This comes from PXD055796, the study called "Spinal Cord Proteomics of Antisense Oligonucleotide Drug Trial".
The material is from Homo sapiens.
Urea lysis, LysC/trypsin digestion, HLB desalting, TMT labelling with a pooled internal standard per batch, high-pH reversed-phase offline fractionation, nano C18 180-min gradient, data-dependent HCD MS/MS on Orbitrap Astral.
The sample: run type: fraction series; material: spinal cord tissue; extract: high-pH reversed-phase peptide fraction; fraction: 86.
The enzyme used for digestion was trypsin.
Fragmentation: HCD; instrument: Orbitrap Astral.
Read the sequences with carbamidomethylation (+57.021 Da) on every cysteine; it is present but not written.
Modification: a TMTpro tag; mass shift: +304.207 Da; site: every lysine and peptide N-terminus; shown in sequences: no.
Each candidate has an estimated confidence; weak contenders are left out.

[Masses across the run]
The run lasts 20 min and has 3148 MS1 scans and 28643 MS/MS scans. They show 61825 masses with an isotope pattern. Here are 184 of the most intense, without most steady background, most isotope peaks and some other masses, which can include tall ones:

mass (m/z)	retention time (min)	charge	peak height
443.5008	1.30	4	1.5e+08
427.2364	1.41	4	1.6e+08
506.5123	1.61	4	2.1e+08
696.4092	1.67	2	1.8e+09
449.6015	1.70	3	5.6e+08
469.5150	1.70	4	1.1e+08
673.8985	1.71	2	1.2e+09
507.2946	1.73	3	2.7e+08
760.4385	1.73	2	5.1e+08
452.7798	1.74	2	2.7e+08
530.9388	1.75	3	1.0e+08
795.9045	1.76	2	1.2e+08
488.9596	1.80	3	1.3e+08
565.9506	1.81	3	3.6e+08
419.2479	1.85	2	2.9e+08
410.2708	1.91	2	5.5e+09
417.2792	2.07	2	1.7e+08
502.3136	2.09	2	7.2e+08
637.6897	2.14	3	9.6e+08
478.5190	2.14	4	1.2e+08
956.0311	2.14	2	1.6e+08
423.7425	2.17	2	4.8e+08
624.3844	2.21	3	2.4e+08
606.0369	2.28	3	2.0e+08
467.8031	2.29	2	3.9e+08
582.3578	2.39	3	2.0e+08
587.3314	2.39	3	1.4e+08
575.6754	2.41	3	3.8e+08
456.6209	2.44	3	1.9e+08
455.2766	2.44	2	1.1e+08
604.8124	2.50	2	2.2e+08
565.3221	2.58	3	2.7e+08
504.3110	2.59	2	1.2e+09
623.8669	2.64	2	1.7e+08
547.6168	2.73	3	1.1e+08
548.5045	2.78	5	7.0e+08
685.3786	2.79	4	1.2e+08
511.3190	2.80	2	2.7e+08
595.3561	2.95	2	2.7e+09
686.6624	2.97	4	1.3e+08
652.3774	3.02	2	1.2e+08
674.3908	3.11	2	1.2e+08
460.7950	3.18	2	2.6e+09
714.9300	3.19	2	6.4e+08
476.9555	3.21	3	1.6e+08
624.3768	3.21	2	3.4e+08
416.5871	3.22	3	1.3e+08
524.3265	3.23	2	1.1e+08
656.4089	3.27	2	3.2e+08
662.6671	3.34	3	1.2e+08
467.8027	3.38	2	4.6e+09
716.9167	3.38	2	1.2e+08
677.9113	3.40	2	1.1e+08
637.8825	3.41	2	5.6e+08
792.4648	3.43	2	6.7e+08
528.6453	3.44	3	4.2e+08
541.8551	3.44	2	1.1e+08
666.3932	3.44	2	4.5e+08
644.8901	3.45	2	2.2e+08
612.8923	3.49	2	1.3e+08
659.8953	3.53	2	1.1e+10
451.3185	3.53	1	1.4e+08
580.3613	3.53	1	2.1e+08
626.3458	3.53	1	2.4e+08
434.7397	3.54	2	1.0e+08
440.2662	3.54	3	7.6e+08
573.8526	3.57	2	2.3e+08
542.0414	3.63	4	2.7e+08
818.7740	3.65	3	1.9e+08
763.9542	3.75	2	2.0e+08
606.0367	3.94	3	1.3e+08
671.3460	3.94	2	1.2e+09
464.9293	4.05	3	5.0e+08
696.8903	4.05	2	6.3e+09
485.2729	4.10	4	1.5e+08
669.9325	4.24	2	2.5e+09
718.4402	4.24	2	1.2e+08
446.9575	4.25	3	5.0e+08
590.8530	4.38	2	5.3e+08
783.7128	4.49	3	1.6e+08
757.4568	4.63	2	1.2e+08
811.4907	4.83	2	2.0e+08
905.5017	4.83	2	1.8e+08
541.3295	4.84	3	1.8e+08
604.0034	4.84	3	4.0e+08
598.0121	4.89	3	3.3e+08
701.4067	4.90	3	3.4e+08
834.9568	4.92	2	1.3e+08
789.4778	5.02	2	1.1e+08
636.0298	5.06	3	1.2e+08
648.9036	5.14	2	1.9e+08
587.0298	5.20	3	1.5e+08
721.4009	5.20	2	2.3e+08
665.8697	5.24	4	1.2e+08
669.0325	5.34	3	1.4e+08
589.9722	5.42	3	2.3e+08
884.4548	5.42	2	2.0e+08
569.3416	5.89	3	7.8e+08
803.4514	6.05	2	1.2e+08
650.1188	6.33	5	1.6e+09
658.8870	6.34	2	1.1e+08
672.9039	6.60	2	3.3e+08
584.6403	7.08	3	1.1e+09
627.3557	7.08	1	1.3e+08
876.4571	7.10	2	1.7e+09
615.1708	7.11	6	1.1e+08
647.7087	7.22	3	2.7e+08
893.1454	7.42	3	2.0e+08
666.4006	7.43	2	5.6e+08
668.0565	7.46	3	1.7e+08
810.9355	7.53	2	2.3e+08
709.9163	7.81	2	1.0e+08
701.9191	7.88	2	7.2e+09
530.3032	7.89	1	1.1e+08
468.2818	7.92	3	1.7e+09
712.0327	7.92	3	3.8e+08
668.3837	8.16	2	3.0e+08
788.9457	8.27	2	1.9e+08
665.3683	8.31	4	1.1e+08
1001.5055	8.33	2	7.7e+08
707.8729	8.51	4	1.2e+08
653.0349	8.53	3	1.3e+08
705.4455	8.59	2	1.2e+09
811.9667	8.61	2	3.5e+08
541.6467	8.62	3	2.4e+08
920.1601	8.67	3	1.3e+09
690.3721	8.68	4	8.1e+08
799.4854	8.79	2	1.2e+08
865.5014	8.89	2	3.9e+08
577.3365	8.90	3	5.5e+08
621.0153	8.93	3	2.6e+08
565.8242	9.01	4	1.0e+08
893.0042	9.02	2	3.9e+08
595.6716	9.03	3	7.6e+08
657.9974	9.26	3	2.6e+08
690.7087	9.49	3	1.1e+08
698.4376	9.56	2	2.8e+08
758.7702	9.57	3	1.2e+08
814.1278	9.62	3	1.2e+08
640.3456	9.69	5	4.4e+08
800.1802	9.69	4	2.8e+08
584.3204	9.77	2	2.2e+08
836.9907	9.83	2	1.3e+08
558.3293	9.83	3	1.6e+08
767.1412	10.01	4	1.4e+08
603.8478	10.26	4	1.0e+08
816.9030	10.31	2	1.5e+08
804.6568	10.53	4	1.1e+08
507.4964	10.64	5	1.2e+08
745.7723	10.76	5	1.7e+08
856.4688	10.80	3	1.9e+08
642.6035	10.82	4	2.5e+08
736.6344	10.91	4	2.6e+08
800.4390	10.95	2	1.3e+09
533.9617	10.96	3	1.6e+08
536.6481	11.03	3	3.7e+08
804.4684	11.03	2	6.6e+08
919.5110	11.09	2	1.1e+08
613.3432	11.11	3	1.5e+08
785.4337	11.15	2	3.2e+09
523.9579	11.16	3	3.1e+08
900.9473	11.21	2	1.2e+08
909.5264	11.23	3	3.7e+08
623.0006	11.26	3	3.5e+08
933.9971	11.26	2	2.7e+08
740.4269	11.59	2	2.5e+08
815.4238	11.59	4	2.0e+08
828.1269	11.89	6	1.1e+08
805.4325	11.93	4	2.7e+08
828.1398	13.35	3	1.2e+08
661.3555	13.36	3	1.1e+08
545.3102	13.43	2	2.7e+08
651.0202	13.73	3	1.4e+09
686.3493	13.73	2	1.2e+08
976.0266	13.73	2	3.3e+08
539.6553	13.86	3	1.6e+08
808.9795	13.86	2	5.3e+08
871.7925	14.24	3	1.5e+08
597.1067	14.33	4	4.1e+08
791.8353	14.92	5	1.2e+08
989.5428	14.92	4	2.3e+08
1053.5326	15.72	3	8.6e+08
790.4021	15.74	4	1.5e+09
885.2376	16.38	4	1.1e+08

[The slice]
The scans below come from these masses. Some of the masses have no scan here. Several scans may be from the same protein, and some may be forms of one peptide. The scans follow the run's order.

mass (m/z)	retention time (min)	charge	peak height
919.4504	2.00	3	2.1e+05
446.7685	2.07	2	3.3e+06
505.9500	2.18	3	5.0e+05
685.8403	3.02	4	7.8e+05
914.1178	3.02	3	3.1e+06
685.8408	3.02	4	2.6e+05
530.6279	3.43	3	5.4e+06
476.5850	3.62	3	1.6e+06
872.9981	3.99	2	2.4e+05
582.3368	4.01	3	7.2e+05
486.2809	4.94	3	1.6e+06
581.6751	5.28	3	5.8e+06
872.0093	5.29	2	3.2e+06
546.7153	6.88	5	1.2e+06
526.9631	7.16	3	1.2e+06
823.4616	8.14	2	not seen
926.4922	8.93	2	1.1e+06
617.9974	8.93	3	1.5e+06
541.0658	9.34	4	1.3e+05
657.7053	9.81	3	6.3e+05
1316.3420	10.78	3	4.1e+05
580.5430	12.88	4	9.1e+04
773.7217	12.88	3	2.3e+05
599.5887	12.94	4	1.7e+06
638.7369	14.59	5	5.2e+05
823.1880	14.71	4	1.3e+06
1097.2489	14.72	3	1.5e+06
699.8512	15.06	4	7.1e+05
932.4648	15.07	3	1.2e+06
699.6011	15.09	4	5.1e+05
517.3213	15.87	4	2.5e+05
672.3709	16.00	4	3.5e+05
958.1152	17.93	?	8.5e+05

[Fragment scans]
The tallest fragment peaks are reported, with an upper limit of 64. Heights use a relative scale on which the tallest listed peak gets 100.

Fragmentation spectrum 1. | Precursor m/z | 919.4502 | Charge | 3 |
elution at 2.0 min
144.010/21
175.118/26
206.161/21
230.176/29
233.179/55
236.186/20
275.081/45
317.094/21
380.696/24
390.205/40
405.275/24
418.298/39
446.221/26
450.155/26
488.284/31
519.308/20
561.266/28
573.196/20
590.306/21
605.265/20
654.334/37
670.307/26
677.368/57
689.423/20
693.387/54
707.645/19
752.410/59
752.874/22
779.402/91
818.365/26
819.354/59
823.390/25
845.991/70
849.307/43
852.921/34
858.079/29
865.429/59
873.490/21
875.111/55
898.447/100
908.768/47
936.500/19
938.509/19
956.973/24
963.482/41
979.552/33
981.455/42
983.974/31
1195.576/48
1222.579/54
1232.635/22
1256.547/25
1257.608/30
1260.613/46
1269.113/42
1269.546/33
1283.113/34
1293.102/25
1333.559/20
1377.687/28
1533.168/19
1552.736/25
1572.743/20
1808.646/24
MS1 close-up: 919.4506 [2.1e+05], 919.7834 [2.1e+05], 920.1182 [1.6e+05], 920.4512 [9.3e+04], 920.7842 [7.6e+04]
Assignment: LCNSPSPQM(ox)NGKPCEGEAR [90%]
Source protein: Thrombospondin-1 (THBS1, P07996)
Fragment matches:
175.118	y1
418.298	b1
561.266	y5
654.334	y9²⁺
779.402	b4
963.482	b6
1232.635	y8-H2O
1283.113	b18-NH3²⁺

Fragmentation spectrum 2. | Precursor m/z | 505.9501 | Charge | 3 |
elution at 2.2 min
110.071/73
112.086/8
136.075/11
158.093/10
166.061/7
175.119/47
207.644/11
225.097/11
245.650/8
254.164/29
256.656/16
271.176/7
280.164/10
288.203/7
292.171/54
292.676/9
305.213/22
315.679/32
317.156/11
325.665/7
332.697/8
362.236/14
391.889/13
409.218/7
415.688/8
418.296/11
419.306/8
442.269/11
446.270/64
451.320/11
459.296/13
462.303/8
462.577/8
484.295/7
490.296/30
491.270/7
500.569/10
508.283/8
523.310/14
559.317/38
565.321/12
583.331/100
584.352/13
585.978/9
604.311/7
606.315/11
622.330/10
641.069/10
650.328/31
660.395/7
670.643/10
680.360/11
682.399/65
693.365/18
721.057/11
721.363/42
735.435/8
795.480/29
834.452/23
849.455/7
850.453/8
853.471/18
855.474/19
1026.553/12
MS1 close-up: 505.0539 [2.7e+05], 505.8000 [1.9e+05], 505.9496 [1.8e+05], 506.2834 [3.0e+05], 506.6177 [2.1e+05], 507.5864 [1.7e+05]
Assignment: GQCALVHSALR [99%]
Source protein: Protein TANC1 (TANC1, Q9C0D5)
Fragment matches:
110.071	imm. H
112.086	imm. R-NH3
158.093	y1-NH3
175.119	y1
225.097	HS internal
271.176	y2-NH3
288.203	y2
292.171	y5²⁺
305.213	cleaved tag
332.697	y6-H2O²⁺
362.236	b1
409.218	HSAL internal
446.270	y4
462.303	a2
490.296	b2
565.321	y5-H2O
583.331	y5
606.315	b9-NH3²⁺
622.330	a3
650.328	b3
682.399	y6
693.365	a4
721.363	b4
795.480	y7
834.452	b5
1026.553	y9

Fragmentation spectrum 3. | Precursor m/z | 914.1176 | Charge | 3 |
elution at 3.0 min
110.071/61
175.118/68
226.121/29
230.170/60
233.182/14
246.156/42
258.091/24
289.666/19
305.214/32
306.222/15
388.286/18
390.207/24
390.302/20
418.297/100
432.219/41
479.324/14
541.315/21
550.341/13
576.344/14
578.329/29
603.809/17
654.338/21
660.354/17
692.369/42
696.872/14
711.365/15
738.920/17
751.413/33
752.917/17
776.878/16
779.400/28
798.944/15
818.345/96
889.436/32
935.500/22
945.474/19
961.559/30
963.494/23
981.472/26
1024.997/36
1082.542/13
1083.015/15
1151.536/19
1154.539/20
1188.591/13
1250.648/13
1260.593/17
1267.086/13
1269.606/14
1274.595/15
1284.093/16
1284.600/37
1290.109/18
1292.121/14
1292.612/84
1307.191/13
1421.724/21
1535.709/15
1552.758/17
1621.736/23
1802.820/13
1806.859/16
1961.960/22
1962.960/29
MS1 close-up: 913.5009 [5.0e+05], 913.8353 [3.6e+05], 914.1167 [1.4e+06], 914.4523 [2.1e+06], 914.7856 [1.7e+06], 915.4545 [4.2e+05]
Against scan 1, the neutral mass is about 16.00 Da lighter. Recurring here: scan 1's b1, b4, b6, y1 and y9²⁺.
Assignment: LCNSPSPQMNGKPCEGEAR [99%]
Source protein: Thrombospondin-1 (THBS1, P07996)
Fragment matches:
175.118	y1
226.121	PQ internal
246.156	y2
258.091	PC internal
305.214	cleaved tag
390.302	a1
418.297	b1
432.219	y4
550.341	a2
578.329	b2
654.338	y9²⁺
692.369	b3
711.365	y10²⁺
751.413	a4
776.878	y11²⁺
779.400	b4
818.345	y7
889.436	y13²⁺
945.474	b6-H2O
963.494	b6
981.472	y15²⁺
1024.997	y16²⁺
1188.591	b8
1250.648	y8
1274.595	b18-H2O²⁺
1421.724	y10
1535.709	y11-NH3
1552.758	y11
1961.960	y15
1962.960	y15 M+1

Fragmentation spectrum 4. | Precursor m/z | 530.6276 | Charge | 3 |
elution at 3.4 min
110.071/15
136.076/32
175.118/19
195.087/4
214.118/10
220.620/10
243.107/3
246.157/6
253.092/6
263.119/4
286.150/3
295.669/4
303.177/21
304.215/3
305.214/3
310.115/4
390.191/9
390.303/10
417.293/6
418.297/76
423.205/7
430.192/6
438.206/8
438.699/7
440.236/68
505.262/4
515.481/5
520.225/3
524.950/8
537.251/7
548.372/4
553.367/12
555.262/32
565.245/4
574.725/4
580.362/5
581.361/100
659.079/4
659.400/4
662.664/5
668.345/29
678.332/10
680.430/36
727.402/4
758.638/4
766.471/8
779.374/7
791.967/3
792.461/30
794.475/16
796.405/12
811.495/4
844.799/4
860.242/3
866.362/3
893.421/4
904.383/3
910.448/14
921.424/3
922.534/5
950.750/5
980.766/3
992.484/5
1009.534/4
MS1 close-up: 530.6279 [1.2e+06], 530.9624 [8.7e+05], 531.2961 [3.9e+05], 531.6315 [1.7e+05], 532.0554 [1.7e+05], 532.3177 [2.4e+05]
Assignment: LYVNQLDHGAR [99%]
Source protein: Isoform 10 of Dystrobrevin alpha (DTNA, Q9Y4J8-10)
Fragment matches:
110.071	imm. H
136.076	imm. Y
175.118	y1
195.087	HG internal
214.118	VN internal
220.620	y4²⁺
243.107	NQ internal
246.157	y2
253.092	DH internal
286.150	y3-NH3
303.177	y3
305.214	cleaved tag
310.115	DHG internal
390.191	y7-NH3²⁺
390.303	a1
418.297	b1
423.205	y4-NH3
440.236	y4
505.262	y9²⁺
524.950	precursor-NH3³⁺
537.251	y5-H2O
553.367	a2
555.262	y5
581.361	b2
668.345	y6
680.430	b3
779.374	y7-NH3
794.475	b4
796.405	y7
893.421	y8-NH3
910.448	y8
922.534	b5
992.484	y9-NH3

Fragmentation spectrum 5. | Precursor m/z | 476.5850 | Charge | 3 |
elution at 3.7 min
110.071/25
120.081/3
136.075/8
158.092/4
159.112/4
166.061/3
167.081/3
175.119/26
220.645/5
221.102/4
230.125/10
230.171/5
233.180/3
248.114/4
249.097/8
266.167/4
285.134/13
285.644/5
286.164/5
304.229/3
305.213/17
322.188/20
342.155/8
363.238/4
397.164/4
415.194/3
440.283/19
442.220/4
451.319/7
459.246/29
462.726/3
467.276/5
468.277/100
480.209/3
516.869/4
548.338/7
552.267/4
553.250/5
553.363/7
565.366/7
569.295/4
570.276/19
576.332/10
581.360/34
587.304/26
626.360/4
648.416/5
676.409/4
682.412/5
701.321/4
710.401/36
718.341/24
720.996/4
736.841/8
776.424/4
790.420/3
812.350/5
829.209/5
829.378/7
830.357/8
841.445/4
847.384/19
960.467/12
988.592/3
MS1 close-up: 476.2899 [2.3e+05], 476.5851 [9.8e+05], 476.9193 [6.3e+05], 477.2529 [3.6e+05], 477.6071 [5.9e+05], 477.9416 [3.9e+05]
Assignment: YIEMQHFR [99%]
Source protein: ATP-dependent DNA/RNA helicase DHX36 (DHX36, Q9H2U1)
Fragment matches:
110.071	imm. H
120.081	imm. F
136.075	imm. Y
158.092	y1-NH3
175.119	y1
230.125	y3²⁺
285.134	HF internal
285.644	y4-NH3²⁺
305.213	cleaved tag
322.188	y2
397.164	MQH internal
415.194	y6-H2O²⁺
440.283	a1
442.220	y3-NH3
459.246	y3
468.277	b1
553.363	a2
569.295	y4-H2O
570.276	y4-NH3
581.360	b2
587.304	y4
682.412	a3
701.321	y5-NH3
710.401	b3
718.341	y5
829.378	y6-H2O
830.357	y6-NH3
841.445	b4
847.384	y6
960.467	y7

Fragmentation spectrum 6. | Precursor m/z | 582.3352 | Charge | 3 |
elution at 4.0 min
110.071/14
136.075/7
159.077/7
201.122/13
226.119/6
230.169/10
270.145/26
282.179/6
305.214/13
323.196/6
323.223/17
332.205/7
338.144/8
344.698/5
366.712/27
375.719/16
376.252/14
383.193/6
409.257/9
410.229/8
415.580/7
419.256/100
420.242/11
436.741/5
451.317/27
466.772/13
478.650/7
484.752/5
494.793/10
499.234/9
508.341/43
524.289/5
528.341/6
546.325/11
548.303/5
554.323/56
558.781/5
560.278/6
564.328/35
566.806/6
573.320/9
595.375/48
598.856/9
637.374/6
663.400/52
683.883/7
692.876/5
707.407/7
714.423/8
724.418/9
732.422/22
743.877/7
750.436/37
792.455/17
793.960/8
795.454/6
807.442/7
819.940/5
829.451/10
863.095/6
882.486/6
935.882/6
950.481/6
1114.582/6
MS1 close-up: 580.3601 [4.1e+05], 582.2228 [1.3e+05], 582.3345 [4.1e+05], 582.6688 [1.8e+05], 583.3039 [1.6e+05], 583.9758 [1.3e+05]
Assignment: ASTVSLSAESGK [99%]
Source protein: Isoform 2 of NADH dehydrogenase [ubiquinone] flavoprotein 3, mitochondrial (NDUFV3, P56181-2) (or a close relative)
Fragment matches:
305.214	cleaved tag
376.252	b1
451.317	y1
508.341	y2
546.325	b3-H2O
564.328	b3
595.375	y3
663.400	b4
724.418	y4
732.422	b5-H2O
750.436	b5
795.454	y5
882.486	y6

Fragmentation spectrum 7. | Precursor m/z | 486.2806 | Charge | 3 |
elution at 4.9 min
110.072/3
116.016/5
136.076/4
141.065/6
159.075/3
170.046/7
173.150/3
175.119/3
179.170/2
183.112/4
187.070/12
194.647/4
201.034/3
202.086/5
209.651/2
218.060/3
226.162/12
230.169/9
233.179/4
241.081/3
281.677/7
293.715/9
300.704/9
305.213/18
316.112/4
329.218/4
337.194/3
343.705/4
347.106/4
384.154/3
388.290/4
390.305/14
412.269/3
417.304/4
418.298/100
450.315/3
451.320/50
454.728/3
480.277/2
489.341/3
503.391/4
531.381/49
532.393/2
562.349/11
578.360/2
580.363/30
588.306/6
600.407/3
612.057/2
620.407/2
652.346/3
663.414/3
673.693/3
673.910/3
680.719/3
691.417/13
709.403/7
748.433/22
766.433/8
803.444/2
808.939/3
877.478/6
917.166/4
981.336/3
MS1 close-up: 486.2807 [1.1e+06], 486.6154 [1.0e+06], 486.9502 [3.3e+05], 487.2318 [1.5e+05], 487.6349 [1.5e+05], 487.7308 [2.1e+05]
Assignment: LLCGEEK [99%]
Source protein: RAB7A-interacting MON1-CCZ1 complex subunit 1 (RIMOC1, A6NDU8)
Fragment matches:
159.075	GE-CO internal
187.070	GE internal
218.060	CG internal
226.162	y1²⁺
281.677	y2-H2O²⁺
305.213	cleaved tag
316.112	GEE internal
390.305	a1
418.298	b1
451.320	y1
454.728	y5-H2O²⁺
480.277	precursor-H2O³⁺
503.391	a2
531.381	b2
562.349	y2-H2O
580.363	y2
663.414	a3
691.417	b3
709.403	y3
748.433	b4
766.433	y4
877.478	b5

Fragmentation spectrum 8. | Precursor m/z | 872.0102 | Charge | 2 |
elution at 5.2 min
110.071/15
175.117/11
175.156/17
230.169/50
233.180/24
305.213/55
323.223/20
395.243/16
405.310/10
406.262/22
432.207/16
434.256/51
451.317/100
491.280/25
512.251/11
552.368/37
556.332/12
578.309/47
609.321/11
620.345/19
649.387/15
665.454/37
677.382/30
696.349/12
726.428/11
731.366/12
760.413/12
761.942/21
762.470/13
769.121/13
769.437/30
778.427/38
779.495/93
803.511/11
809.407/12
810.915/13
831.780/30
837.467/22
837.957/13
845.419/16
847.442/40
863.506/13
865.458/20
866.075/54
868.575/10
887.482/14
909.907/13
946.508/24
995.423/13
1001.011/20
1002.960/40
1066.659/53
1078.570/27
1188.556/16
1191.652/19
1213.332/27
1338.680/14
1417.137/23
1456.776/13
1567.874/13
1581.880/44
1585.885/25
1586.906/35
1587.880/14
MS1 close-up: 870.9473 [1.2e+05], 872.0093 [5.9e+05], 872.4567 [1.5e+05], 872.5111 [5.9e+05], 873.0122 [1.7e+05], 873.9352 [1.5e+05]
Assignment: EGSVTSVNLTK [99%]
Source protein: Aminoacylase-1 (ACY1, Q03154)
Fragment matches:
305.213	cleaved tag
406.262	a1
434.256	b1
451.317	y1
491.280	b2
552.368	y2
578.309	b3
649.387	a4
665.454	y3
677.382	b4
760.413	b5-H2O
762.470	y4-NH3
778.427	b5
779.495	y4
837.467	a6
847.442	b6-H2O
863.506	precursor-NH3²⁺
865.458	b6
946.508	b7-H2O
1078.570	b8
1191.652	b9

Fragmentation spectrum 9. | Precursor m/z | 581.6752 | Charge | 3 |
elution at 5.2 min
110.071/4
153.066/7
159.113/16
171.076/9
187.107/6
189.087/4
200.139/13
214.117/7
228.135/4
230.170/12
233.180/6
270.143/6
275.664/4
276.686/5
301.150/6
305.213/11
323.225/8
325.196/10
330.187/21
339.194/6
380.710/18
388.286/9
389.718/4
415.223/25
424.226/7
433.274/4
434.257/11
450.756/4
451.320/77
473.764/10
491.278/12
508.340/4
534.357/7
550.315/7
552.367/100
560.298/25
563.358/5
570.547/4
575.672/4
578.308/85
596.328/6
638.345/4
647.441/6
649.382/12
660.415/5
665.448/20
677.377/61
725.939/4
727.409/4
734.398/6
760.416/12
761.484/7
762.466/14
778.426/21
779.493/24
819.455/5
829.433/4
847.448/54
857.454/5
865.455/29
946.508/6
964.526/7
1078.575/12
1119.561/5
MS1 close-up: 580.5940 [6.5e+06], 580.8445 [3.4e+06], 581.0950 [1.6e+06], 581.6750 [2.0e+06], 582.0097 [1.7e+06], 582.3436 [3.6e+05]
The same neutral mass as scan 8, in a different charge state and at about the same time. The peaks in common include scan 8's b4, b5, b6, b8, y1, y2, y3 and y4.
Assignment: EGSVTSVNLTK [99%]
Source protein: Aminoacylase-1 (ACY1, Q03154)
Fragment matches:
159.113	SV-CO internal
171.076	TS-H2O internal
187.107	SV internal
189.087	TS internal
200.139	NL-CO internal
214.117	VN internal
228.135	NL internal
276.686	y2²⁺
301.150	SVN internal
305.213	cleaved tag
434.257	b1
451.320	y1
491.278	b2
534.357	y2-H2O
550.315	a3
552.367	y2
560.298	b3-H2O
575.672	precursor-H2O³⁺
578.308	b3
647.441	y3-H2O
649.382	a4
665.448	y3
677.377	b4
760.416	b5-H2O
761.484	y4-H2O
762.466	y4-NH3
778.426	b5
779.493	y4
847.448	b6-H2O
865.455	b6
946.508	b7-H2O
964.526	b7
1078.575	b8

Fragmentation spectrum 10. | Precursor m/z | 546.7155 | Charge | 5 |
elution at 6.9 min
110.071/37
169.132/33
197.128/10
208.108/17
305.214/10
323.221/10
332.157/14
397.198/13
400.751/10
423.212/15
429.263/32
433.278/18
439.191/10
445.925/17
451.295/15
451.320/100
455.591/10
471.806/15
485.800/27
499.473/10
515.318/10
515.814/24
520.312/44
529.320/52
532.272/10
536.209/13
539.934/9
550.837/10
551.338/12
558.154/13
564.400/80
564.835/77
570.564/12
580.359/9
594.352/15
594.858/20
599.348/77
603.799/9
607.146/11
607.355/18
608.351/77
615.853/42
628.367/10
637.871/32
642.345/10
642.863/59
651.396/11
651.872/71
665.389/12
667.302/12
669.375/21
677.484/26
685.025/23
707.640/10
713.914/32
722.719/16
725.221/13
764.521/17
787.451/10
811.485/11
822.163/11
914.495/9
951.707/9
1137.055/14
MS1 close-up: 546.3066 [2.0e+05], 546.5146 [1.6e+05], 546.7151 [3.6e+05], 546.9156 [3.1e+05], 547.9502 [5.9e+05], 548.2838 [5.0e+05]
Assignment: RLPEGISASSPVAEEHSLIK via the M+1 peak [99%]
Source protein: Isoform 10 of Dystrobrevin alpha (DTNA, Q9Y4J8-10)
Fragment matches:
110.071	imm. H
169.132	PV-CO internal
197.128	PV internal
305.214	cleaved tag
400.751	b4²⁺
429.263	b5²⁺
451.295	y5²⁺
451.320	y1
485.800	b6²⁺
515.814	y6²⁺
520.312	b7-H2O²⁺
529.320	b7²⁺
564.400	y2
564.835	b8²⁺
599.348	b9-H2O²⁺
608.351	b9²⁺
615.853	y8²⁺
642.863	b10-H2O²⁺
651.872	b10²⁺
665.389	y9²⁺
677.484	y3
713.914	y10²⁺
764.521	y4
914.495	b15²⁺

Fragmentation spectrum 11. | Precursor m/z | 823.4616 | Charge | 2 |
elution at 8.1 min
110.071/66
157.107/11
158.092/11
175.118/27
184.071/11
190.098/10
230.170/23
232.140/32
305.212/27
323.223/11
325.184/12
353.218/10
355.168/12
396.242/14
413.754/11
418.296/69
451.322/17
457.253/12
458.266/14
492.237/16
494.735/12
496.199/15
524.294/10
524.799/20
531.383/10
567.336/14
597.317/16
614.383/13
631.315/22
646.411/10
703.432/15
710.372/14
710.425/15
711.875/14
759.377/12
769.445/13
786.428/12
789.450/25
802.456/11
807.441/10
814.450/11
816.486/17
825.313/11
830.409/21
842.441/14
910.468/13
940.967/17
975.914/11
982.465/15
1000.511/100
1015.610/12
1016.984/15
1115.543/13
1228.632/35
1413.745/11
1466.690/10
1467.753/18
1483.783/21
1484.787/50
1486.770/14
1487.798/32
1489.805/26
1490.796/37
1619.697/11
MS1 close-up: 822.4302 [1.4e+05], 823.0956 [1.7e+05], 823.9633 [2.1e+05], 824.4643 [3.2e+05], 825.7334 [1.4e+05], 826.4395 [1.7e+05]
Assignment: LLDGLAQAQAEGR [99%]
Source protein: 1-phosphatidylinositol 4,5-bisphosphate phosphodiesterase beta-3 (PLCB3, Q01970)
Fragment matches:
157.107	y1-H2O
158.092	y1-NH3
175.118	y1
232.140	y2
305.212	cleaved tag
418.296	b1
531.383	b2
631.315	y6
646.411	b3
703.432	b4
759.377	y7
814.450	precursor-H2O²⁺
830.409	y8
1000.511	y10
1015.610	b7
1115.543	y11
1228.632	y12

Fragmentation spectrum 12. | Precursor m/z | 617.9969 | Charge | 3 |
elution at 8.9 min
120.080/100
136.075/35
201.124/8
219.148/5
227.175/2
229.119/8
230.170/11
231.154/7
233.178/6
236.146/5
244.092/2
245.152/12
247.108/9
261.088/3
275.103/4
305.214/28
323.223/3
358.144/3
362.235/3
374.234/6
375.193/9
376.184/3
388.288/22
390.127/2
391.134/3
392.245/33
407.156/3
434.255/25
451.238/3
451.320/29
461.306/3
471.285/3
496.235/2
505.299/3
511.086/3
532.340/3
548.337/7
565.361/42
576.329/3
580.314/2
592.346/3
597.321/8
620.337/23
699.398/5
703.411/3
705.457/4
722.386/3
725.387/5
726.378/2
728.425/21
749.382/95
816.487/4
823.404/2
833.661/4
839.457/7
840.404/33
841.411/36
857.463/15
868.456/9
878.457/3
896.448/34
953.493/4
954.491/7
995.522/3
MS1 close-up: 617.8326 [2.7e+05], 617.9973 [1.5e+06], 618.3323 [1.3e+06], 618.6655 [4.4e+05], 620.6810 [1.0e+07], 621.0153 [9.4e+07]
Assignment: SPMEFVEYNK [99%]
Source protein: 1-phosphatidylinositol 4,5-bisphosphate phosphodiesterase beta-3 (PLCB3, Q01970)
Fragment matches:
120.080	imm. F
136.075	imm. Y
201.124	VE-CO internal
229.119	VE internal
261.088	ME internal
305.214	cleaved tag
358.144	PME internal
376.184	EFV internal
392.245	b1
407.156	EYN internal
451.320	y1
461.306	a2
471.285	b2-H2O
548.337	y2-NH3
565.361	y2
592.346	a3
620.337	b3
728.425	y3
749.382	b4
839.457	y4-H2O
857.463	y4
868.456	a5
896.448	b5
995.522	b6

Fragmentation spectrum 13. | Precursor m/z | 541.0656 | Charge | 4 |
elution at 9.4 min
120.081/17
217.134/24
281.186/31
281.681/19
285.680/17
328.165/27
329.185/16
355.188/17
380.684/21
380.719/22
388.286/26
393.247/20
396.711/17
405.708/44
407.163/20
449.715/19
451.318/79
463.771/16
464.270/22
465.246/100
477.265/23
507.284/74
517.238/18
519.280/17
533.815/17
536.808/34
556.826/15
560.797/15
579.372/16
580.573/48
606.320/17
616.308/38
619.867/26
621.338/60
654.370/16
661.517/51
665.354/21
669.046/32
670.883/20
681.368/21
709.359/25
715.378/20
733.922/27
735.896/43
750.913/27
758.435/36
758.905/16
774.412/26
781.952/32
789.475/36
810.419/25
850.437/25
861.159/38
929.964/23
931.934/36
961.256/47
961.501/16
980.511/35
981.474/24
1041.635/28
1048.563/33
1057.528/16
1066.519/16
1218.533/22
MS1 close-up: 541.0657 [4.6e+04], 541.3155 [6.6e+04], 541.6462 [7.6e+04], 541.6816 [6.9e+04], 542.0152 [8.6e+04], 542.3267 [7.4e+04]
Assignment: VSNALHSVEVELQK [99%]
Source protein: Diacylglycerol kinase eta (DGKH, Q86XP1)
Fragment matches:
281.681	y2-NH3²⁺
451.318	y1
463.771	b6²⁺
507.284	b7²⁺
536.808	precursor-NH3⁴⁺
556.826	b8²⁺
579.372	y2
621.338	b9²⁺
670.883	b10²⁺
789.475	b5

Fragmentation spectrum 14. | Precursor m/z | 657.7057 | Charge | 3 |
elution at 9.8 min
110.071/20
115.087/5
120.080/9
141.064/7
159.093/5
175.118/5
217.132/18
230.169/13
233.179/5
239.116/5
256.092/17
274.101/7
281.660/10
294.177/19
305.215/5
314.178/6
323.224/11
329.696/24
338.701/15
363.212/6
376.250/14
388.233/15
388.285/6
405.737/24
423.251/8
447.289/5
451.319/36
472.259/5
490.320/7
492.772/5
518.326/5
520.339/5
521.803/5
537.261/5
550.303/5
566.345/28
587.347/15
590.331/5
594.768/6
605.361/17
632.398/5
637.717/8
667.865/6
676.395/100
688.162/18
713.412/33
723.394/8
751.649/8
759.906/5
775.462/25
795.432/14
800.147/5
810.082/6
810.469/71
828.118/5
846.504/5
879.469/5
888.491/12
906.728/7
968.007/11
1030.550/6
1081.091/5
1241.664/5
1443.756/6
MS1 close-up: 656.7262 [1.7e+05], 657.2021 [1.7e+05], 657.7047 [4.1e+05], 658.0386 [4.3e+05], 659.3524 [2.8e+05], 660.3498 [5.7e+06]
Assignment: AAASAVADSLPFDK [99%]
Source protein: Small ribosomal subunit protein mS31 (MRPS31, Q92665)
Fragment matches:
120.080	imm. F
256.092	ADS-H2O internal
274.101	ADS internal
305.215	cleaved tag
376.250	b1
405.737	y4²⁺
447.289	b2
451.319	y1
518.326	b3
566.345	y2
587.347	b4-H2O
605.361	b4
676.395	b5
713.412	y3
775.462	b6
810.469	y4
846.504	b7
1030.550	b9-H2O

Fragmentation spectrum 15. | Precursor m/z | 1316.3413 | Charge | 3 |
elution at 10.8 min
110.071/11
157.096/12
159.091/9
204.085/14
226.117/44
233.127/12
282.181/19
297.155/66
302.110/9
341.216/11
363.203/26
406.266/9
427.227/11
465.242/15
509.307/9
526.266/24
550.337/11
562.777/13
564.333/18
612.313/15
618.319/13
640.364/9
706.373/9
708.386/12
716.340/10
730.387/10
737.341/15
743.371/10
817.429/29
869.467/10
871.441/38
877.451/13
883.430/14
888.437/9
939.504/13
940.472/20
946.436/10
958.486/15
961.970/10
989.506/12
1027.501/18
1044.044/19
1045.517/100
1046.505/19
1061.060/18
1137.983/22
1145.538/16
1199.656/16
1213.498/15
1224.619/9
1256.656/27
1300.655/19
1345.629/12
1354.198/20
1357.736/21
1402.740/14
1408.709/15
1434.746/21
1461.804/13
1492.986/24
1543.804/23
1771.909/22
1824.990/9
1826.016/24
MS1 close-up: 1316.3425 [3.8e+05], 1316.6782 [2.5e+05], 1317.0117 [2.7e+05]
Assignment: TSAGSYSSPPPAPYSAPQAPALSVTGPITANSEQIAR via the M+1 peak [90%]
Source protein: TOM1-like protein 2 (TOM1L2, Q6ZVM7)
Fragment matches:
282.181	PAL internal
297.155	APQ internal
363.203	PPPA internal
406.266	b1
526.266	PPAPY internal
564.333	b3
708.386	b5
817.429	y7
871.441	b6
888.437	y8
939.504	y19-H2O²⁺
940.472	b7-H2O
958.486	b7
989.506	y9
1027.501	b8-H2O
1045.517	b8
1061.060	y21²⁺
1199.656	y11
1256.656	y12
1354.198	y27²⁺
1402.740	y28²⁺
1543.804	y15
1824.990	y18

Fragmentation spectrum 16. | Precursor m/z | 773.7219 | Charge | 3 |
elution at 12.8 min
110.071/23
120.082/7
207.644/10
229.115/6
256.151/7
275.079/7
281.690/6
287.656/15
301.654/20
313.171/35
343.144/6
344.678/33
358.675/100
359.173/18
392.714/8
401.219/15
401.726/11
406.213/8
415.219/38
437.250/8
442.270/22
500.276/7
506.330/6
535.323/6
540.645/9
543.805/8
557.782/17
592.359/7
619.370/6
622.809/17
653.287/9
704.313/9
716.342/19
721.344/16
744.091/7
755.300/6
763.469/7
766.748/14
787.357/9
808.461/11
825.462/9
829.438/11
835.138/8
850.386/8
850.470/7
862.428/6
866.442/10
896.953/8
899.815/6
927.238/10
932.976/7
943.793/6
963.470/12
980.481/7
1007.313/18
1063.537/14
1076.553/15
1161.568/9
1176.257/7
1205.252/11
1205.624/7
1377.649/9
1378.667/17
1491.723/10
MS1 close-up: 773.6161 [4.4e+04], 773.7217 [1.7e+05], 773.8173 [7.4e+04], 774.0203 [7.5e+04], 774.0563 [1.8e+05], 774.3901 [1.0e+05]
Assignment: HCNLLGDELLECLSWR [99%]
Source protein: RAB7A-interacting MON1-CCZ1 complex subunit 1 (RIMOC1, A6NDU8)
Fragment matches:
110.071	imm. H
275.079	CN internal
301.654	b2²⁺
358.675	b3²⁺
406.213	b4-H2O²⁺
415.219	b4²⁺
442.270	b1
500.276	b6²⁺
557.782	b7²⁺
704.313	y5-NH3
716.342	b3
721.344	y5
829.438	b4
850.386	y6
963.470	y7
1076.553	y8
1377.649	y11

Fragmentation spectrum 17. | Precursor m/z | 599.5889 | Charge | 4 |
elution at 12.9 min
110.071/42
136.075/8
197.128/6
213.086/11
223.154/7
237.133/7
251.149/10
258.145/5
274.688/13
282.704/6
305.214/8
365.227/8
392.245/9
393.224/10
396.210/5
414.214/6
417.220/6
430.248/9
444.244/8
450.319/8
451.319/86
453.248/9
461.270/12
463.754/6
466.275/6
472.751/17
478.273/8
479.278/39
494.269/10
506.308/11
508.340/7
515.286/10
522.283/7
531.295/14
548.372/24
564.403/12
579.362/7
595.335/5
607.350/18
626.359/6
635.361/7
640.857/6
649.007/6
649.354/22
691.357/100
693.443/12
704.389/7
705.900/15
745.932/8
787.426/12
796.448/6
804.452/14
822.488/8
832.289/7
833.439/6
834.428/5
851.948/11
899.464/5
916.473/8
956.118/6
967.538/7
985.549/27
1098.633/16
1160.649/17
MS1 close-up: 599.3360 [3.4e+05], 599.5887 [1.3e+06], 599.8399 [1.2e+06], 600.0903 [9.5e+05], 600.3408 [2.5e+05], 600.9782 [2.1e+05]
Assignment: SSPDLTGVVHIYEELK [99%]
Source protein: TOM1-like protein 2 (TOM1L2, Q6ZVM7)
Fragment matches:
110.071	imm. H
136.075	imm. Y
213.086	PD internal
223.154	HI-CO internal
237.133	VH internal
251.149	HI internal
258.145	TGV internal
282.704	y2²⁺
305.214	cleaved tag
392.245	b1
393.224	GVVH internal
414.214	HIY internal
451.319	y1
461.270	b2-H2O
479.278	b2
531.295	y11³⁺
564.403	y2
595.335	precursor-NH3⁴⁺
607.350	y13³⁺
649.354	b10²⁺
691.357	b4
693.443	y3
705.900	b11²⁺
745.932	y10²⁺
787.426	b12²⁺
796.448	y11²⁺
804.452	b5
822.488	y4
851.948	b13²⁺
916.473	b14²⁺
967.538	y5-H2O
985.549	y5
1098.633	y6
1160.649	b9

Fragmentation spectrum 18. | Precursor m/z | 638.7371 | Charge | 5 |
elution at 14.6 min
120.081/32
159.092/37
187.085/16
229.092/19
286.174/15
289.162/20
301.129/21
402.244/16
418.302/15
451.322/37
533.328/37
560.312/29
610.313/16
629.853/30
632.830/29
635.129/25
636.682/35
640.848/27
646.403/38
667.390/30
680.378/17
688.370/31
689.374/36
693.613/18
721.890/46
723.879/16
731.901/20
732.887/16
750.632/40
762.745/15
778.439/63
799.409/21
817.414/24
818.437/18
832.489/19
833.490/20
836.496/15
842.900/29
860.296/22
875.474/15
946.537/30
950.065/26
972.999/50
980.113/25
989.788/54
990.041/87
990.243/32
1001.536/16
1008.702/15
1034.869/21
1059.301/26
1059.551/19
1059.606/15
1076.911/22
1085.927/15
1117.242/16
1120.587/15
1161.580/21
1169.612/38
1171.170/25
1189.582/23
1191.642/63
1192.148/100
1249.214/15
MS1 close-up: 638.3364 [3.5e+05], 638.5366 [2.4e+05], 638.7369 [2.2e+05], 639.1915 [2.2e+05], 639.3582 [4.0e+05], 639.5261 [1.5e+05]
Assignment: LDLWNLNNDTEVPTASVAIEGASALNR via the M+2 peak [98%]
Source protein: Cytoplasmic dynein 1 intermediate chain 1 (DYNC1I1, O14576)
Fragment matches:
159.092	imm. W
289.162	y2
402.244	y3
418.302	b1
533.328	b2
560.312	y5
629.853	y13²⁺
646.403	b3
680.378	y14²⁺
688.370	y7
689.374	y7 M+1
778.439	y16²⁺
799.409	y8-H2O
817.414	y8
832.489	b4
833.490	b4 M+1
946.537	b5
1001.536	y10
1059.606	b6
1169.612	y12-H2O

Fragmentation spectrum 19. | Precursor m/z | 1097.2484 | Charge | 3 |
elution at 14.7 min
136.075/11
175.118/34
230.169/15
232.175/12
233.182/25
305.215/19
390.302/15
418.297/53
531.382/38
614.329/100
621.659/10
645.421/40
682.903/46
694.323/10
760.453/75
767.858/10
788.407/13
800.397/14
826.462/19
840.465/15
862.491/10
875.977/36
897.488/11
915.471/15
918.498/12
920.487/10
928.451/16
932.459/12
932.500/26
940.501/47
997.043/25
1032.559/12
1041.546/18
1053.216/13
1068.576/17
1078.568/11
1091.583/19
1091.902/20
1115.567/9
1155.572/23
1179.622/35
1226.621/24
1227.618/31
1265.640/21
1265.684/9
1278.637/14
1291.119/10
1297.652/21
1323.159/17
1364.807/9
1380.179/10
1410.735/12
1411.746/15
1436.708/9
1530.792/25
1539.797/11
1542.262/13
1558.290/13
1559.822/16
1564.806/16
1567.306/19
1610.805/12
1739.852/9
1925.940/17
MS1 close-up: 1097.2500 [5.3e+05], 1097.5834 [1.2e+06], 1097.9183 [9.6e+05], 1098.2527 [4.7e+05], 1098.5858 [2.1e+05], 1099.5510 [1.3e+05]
Assignment: LLNN(deam)GDKWEAEIAANIQADYLYR [99%]
Source protein: NADH dehydrogenase [ubiquinone] iron-sulfur protein 8, mitochondrial (NDUFS8, O00217)
Fragment matches:
136.075	imm. Y
175.118	y1
305.215	cleaved tag
390.302	a1
418.297	b1
531.382	b2
614.329	y4
645.421	b3
682.903	b7²⁺
760.453	b4
800.397	y6
840.465	b9²⁺
875.977	b10²⁺
915.471	b6-NH3
928.451	y7
932.500	b6
940.501	b11²⁺
997.043	b12²⁺
1032.559	b13²⁺
1041.546	y8
1091.583	precursor-NH3³⁺
1155.572	y9
1179.622	y17²⁺
1226.621	y10
1227.618	y10 M+1
1265.640	y19²⁺
1297.652	y11
1323.159	y20²⁺
1364.807	b7
1380.179	y21²⁺
1410.735	y12
1411.746	b20-NH3²⁺
1436.708	y22²⁺
1539.797	y13
1558.290	b22²⁺
1610.805	y14
1739.852	y15
1925.940	y16

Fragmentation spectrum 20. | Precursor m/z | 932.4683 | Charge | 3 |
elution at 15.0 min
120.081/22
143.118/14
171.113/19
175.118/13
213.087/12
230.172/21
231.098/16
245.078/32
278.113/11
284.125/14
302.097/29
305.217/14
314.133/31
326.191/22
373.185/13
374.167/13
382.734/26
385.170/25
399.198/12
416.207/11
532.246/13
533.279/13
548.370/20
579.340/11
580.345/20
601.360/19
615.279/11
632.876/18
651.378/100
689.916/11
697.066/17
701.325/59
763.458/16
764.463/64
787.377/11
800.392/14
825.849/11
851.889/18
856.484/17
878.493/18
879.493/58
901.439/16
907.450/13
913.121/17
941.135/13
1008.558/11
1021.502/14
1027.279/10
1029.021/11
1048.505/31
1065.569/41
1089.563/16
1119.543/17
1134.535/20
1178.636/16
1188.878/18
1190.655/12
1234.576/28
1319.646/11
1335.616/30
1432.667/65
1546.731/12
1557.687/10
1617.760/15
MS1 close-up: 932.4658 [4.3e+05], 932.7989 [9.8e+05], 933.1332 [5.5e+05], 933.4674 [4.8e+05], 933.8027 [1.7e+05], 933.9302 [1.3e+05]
Assignment: AGFALDEGIANPTDAFTVFYSER [99%]
Source protein: Aminoacylase-1 (ACY1, Q03154)
Fragment matches:
120.081	imm. F
143.118	GI-CO internal
171.113	GI internal
175.118	y1
245.078	DE internal
302.097	DEG internal
305.217	cleaved tag
314.133	PTD internal
373.185	y3-H2O
374.167	y3-NH3
385.170	PTDA internal
580.345	b3
651.378	b4
701.325	y5
764.463	b5
800.392	y6
879.493	b6
901.439	y7
1048.505	y8
1065.569	b8
1119.543	y9
1178.636	b9
1234.576	y10
1335.616	y11
1432.667	y12
1546.731	y13
1617.760	y14

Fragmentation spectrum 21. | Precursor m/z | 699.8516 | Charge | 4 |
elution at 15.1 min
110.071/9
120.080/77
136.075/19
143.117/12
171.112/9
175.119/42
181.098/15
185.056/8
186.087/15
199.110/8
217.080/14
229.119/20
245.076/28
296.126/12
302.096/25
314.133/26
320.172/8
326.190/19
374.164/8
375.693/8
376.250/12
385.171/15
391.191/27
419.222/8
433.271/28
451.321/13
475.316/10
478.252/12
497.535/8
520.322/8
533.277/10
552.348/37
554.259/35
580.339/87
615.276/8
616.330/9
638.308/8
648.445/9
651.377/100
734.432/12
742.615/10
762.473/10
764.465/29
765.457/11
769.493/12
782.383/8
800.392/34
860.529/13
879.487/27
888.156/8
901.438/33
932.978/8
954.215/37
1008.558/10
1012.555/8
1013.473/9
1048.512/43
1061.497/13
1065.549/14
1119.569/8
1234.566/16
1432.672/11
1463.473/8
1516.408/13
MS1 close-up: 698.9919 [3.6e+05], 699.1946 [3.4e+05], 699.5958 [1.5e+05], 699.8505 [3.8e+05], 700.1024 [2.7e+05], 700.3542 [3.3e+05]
Assignment: AGFALDEGIANPTDAFTVFYSER via the M+1 peak [99%]
Source protein: Aminoacylase-1 (ACY1, Q03154)
Fragment matches:
120.080	imm. F
136.075	imm. Y
143.117	GI-CO internal
171.112	GI internal
175.119	y1
186.087	AN internal
217.080	TD internal
229.119	LD internal
245.076	DE internal
302.096	DEG internal
314.133	PTD internal
374.164	y3-NH3
376.250	b1
385.171	PTDA internal
391.191	y3
433.271	b2
552.348	a3
554.259	y4
580.339	b3
651.377	b4
764.465	b5
782.383	y6-H2O
800.392	y6
879.487	b6
901.438	y7
1048.512	y8
1065.549	b8
1234.566	y10
1432.672	y12

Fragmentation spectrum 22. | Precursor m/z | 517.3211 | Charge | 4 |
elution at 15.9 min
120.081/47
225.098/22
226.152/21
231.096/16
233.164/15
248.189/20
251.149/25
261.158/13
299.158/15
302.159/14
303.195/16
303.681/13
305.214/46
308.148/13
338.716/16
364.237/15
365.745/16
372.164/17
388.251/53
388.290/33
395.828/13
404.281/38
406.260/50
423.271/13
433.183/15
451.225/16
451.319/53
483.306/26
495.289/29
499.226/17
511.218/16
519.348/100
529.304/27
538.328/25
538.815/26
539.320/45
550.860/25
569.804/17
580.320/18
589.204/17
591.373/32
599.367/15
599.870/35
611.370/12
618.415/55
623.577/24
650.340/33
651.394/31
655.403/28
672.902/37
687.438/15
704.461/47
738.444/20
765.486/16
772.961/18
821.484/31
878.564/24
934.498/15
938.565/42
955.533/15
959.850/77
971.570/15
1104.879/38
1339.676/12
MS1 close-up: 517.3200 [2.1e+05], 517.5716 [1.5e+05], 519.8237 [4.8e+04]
Assignment: no peptide assigned

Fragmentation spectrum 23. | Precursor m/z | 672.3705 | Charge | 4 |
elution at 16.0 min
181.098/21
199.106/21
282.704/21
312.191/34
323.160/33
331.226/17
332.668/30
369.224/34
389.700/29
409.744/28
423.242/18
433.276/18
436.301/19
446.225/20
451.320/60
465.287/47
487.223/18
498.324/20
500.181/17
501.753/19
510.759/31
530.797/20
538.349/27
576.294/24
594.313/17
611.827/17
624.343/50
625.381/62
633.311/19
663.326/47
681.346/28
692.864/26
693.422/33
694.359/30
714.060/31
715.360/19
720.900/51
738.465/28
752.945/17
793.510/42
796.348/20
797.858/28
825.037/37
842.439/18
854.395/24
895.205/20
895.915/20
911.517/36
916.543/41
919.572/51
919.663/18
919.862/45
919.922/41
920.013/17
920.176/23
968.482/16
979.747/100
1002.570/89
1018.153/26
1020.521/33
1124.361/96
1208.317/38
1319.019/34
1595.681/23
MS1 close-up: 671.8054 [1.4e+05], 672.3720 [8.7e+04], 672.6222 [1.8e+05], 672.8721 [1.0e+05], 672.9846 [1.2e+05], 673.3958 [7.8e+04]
Assignment: SDSSPIEIIDEFPTLISSK [90%]
Source protein: Reticulon-4 (RTN4, Q9NQC3)
Fragment matches:
451.320	y1
538.349	y2
576.294	b3-H2O
594.313	b3
625.381	y3
663.326	b4-H2O
681.346	b4
720.900	y10²⁺
738.465	y4
1020.521	b7

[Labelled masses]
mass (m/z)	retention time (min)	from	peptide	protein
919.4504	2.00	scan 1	LCNSPSPQM(ox)NGKPCEGEAR	THBS1
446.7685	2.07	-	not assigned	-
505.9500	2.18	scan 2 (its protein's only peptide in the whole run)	GQCALVHSALR	TANC1 (rests on one peptide)
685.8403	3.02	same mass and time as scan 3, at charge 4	LCNSPSPQMNGKPCEGEAR	THBS1
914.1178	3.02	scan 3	LCNSPSPQMNGKPCEGEAR	THBS1
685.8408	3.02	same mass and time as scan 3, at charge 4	LCNSPSPQMNGKPCEGEAR	THBS1
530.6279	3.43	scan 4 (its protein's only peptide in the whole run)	LYVNQLDHGAR	DTNA (rests on one peptide)
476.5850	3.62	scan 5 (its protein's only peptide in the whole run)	YIEMQHFR	DHX36 (rests on one peptide)
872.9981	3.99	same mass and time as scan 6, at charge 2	ASTVSLSAESGK	NDUFV3 (or a close relative)
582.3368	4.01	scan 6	ASTVSLSAESGK	NDUFV3 (or a close relative)
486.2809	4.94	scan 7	LLCGEEK	RIMOC1
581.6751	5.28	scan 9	EGSVTSVNLTK	ACY1
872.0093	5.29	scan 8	EGSVTSVNLTK	ACY1
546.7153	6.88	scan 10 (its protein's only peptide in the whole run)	RLPEGISASSPVAEEHSLIK via the M+1 peak	DTNA (rests on one peptide)
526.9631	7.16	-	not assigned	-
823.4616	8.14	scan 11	LLDGLAQAQAEGR	PLCB3
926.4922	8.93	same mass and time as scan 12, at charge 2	SPMEFVEYNK	PLCB3
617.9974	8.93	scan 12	SPMEFVEYNK	PLCB3
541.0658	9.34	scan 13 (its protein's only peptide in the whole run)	VSNALHSVEVELQK	DGKH (rests on one peptide)
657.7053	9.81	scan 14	AAASAVADSLPFDK	MRPS31
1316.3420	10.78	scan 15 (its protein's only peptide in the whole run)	TSAGSYSSPPPAPYSAPQAPALSVTGPITANSEQIAR via the M+1 peak	TOM1L2 (rests on one peptide)
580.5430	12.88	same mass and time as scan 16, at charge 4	HCNLLGDELLECLSWR	RIMOC1
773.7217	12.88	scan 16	HCNLLGDELLECLSWR	RIMOC1
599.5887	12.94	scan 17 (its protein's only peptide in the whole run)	SSPDLTGVVHIYEELK	TOM1L2 (rests on one peptide)
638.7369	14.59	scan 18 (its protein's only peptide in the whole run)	LDLWNLNNDTEVPTASVAIEGASALNR via the M+2 peak	DYNC1I1 (rests on one peptide)
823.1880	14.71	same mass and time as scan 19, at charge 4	LLNN(deam)GDKWEAEIAANIQADYLYR	NDUFS8
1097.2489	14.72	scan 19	LLNN(deam)GDKWEAEIAANIQADYLYR	NDUFS8
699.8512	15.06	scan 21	AGFALDEGIANPTDAFTVFYSER via the M+1 peak	ACY1
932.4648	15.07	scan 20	AGFALDEGIANPTDAFTVFYSER	ACY1
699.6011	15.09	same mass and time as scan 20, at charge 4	AGFALDEGIANPTDAFTVFYSER	ACY1
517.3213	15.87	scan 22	not assigned	-
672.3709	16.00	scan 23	SDSSPIEIIDEFPTLISSK	RTN4
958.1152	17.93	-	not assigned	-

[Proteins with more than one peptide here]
- Scans 4 and 10: 2 peptides of Isoform 10 of Dystrobrevin alpha (DTNA, Q9Y4J8-10). These scans cover residues 44-74 of its 395 residues.
- Scans 7 and 16: 2 peptides of RAB7A-interacting MON1-CCZ1 complex subunit 1 (RIMOC1, A6NDU8). These scans cover residues 49-55 and 119-134 of its 294 residues.
- Scans 8, 9, 20 and 21: 2 peptides of Aminoacylase-1 (ACY1, Q03154). These scans cover residues 169-191 and 245-255 of its 408 residues.
- Scans 11 and 12: 2 peptides of 1-phosphatidylinositol 4,5-bisphosphate phosphodiesterase beta-3 (PLCB3, Q01970). These scans cover residues 632-641 and 992-1004 of its 1234 residues.
- Scans 15 and 17: 2 peptides of TOM1-like protein 2 (TOM1L2, Q6ZVM7). These scans cover residues 130-145 and 187-223 of its 507 residues.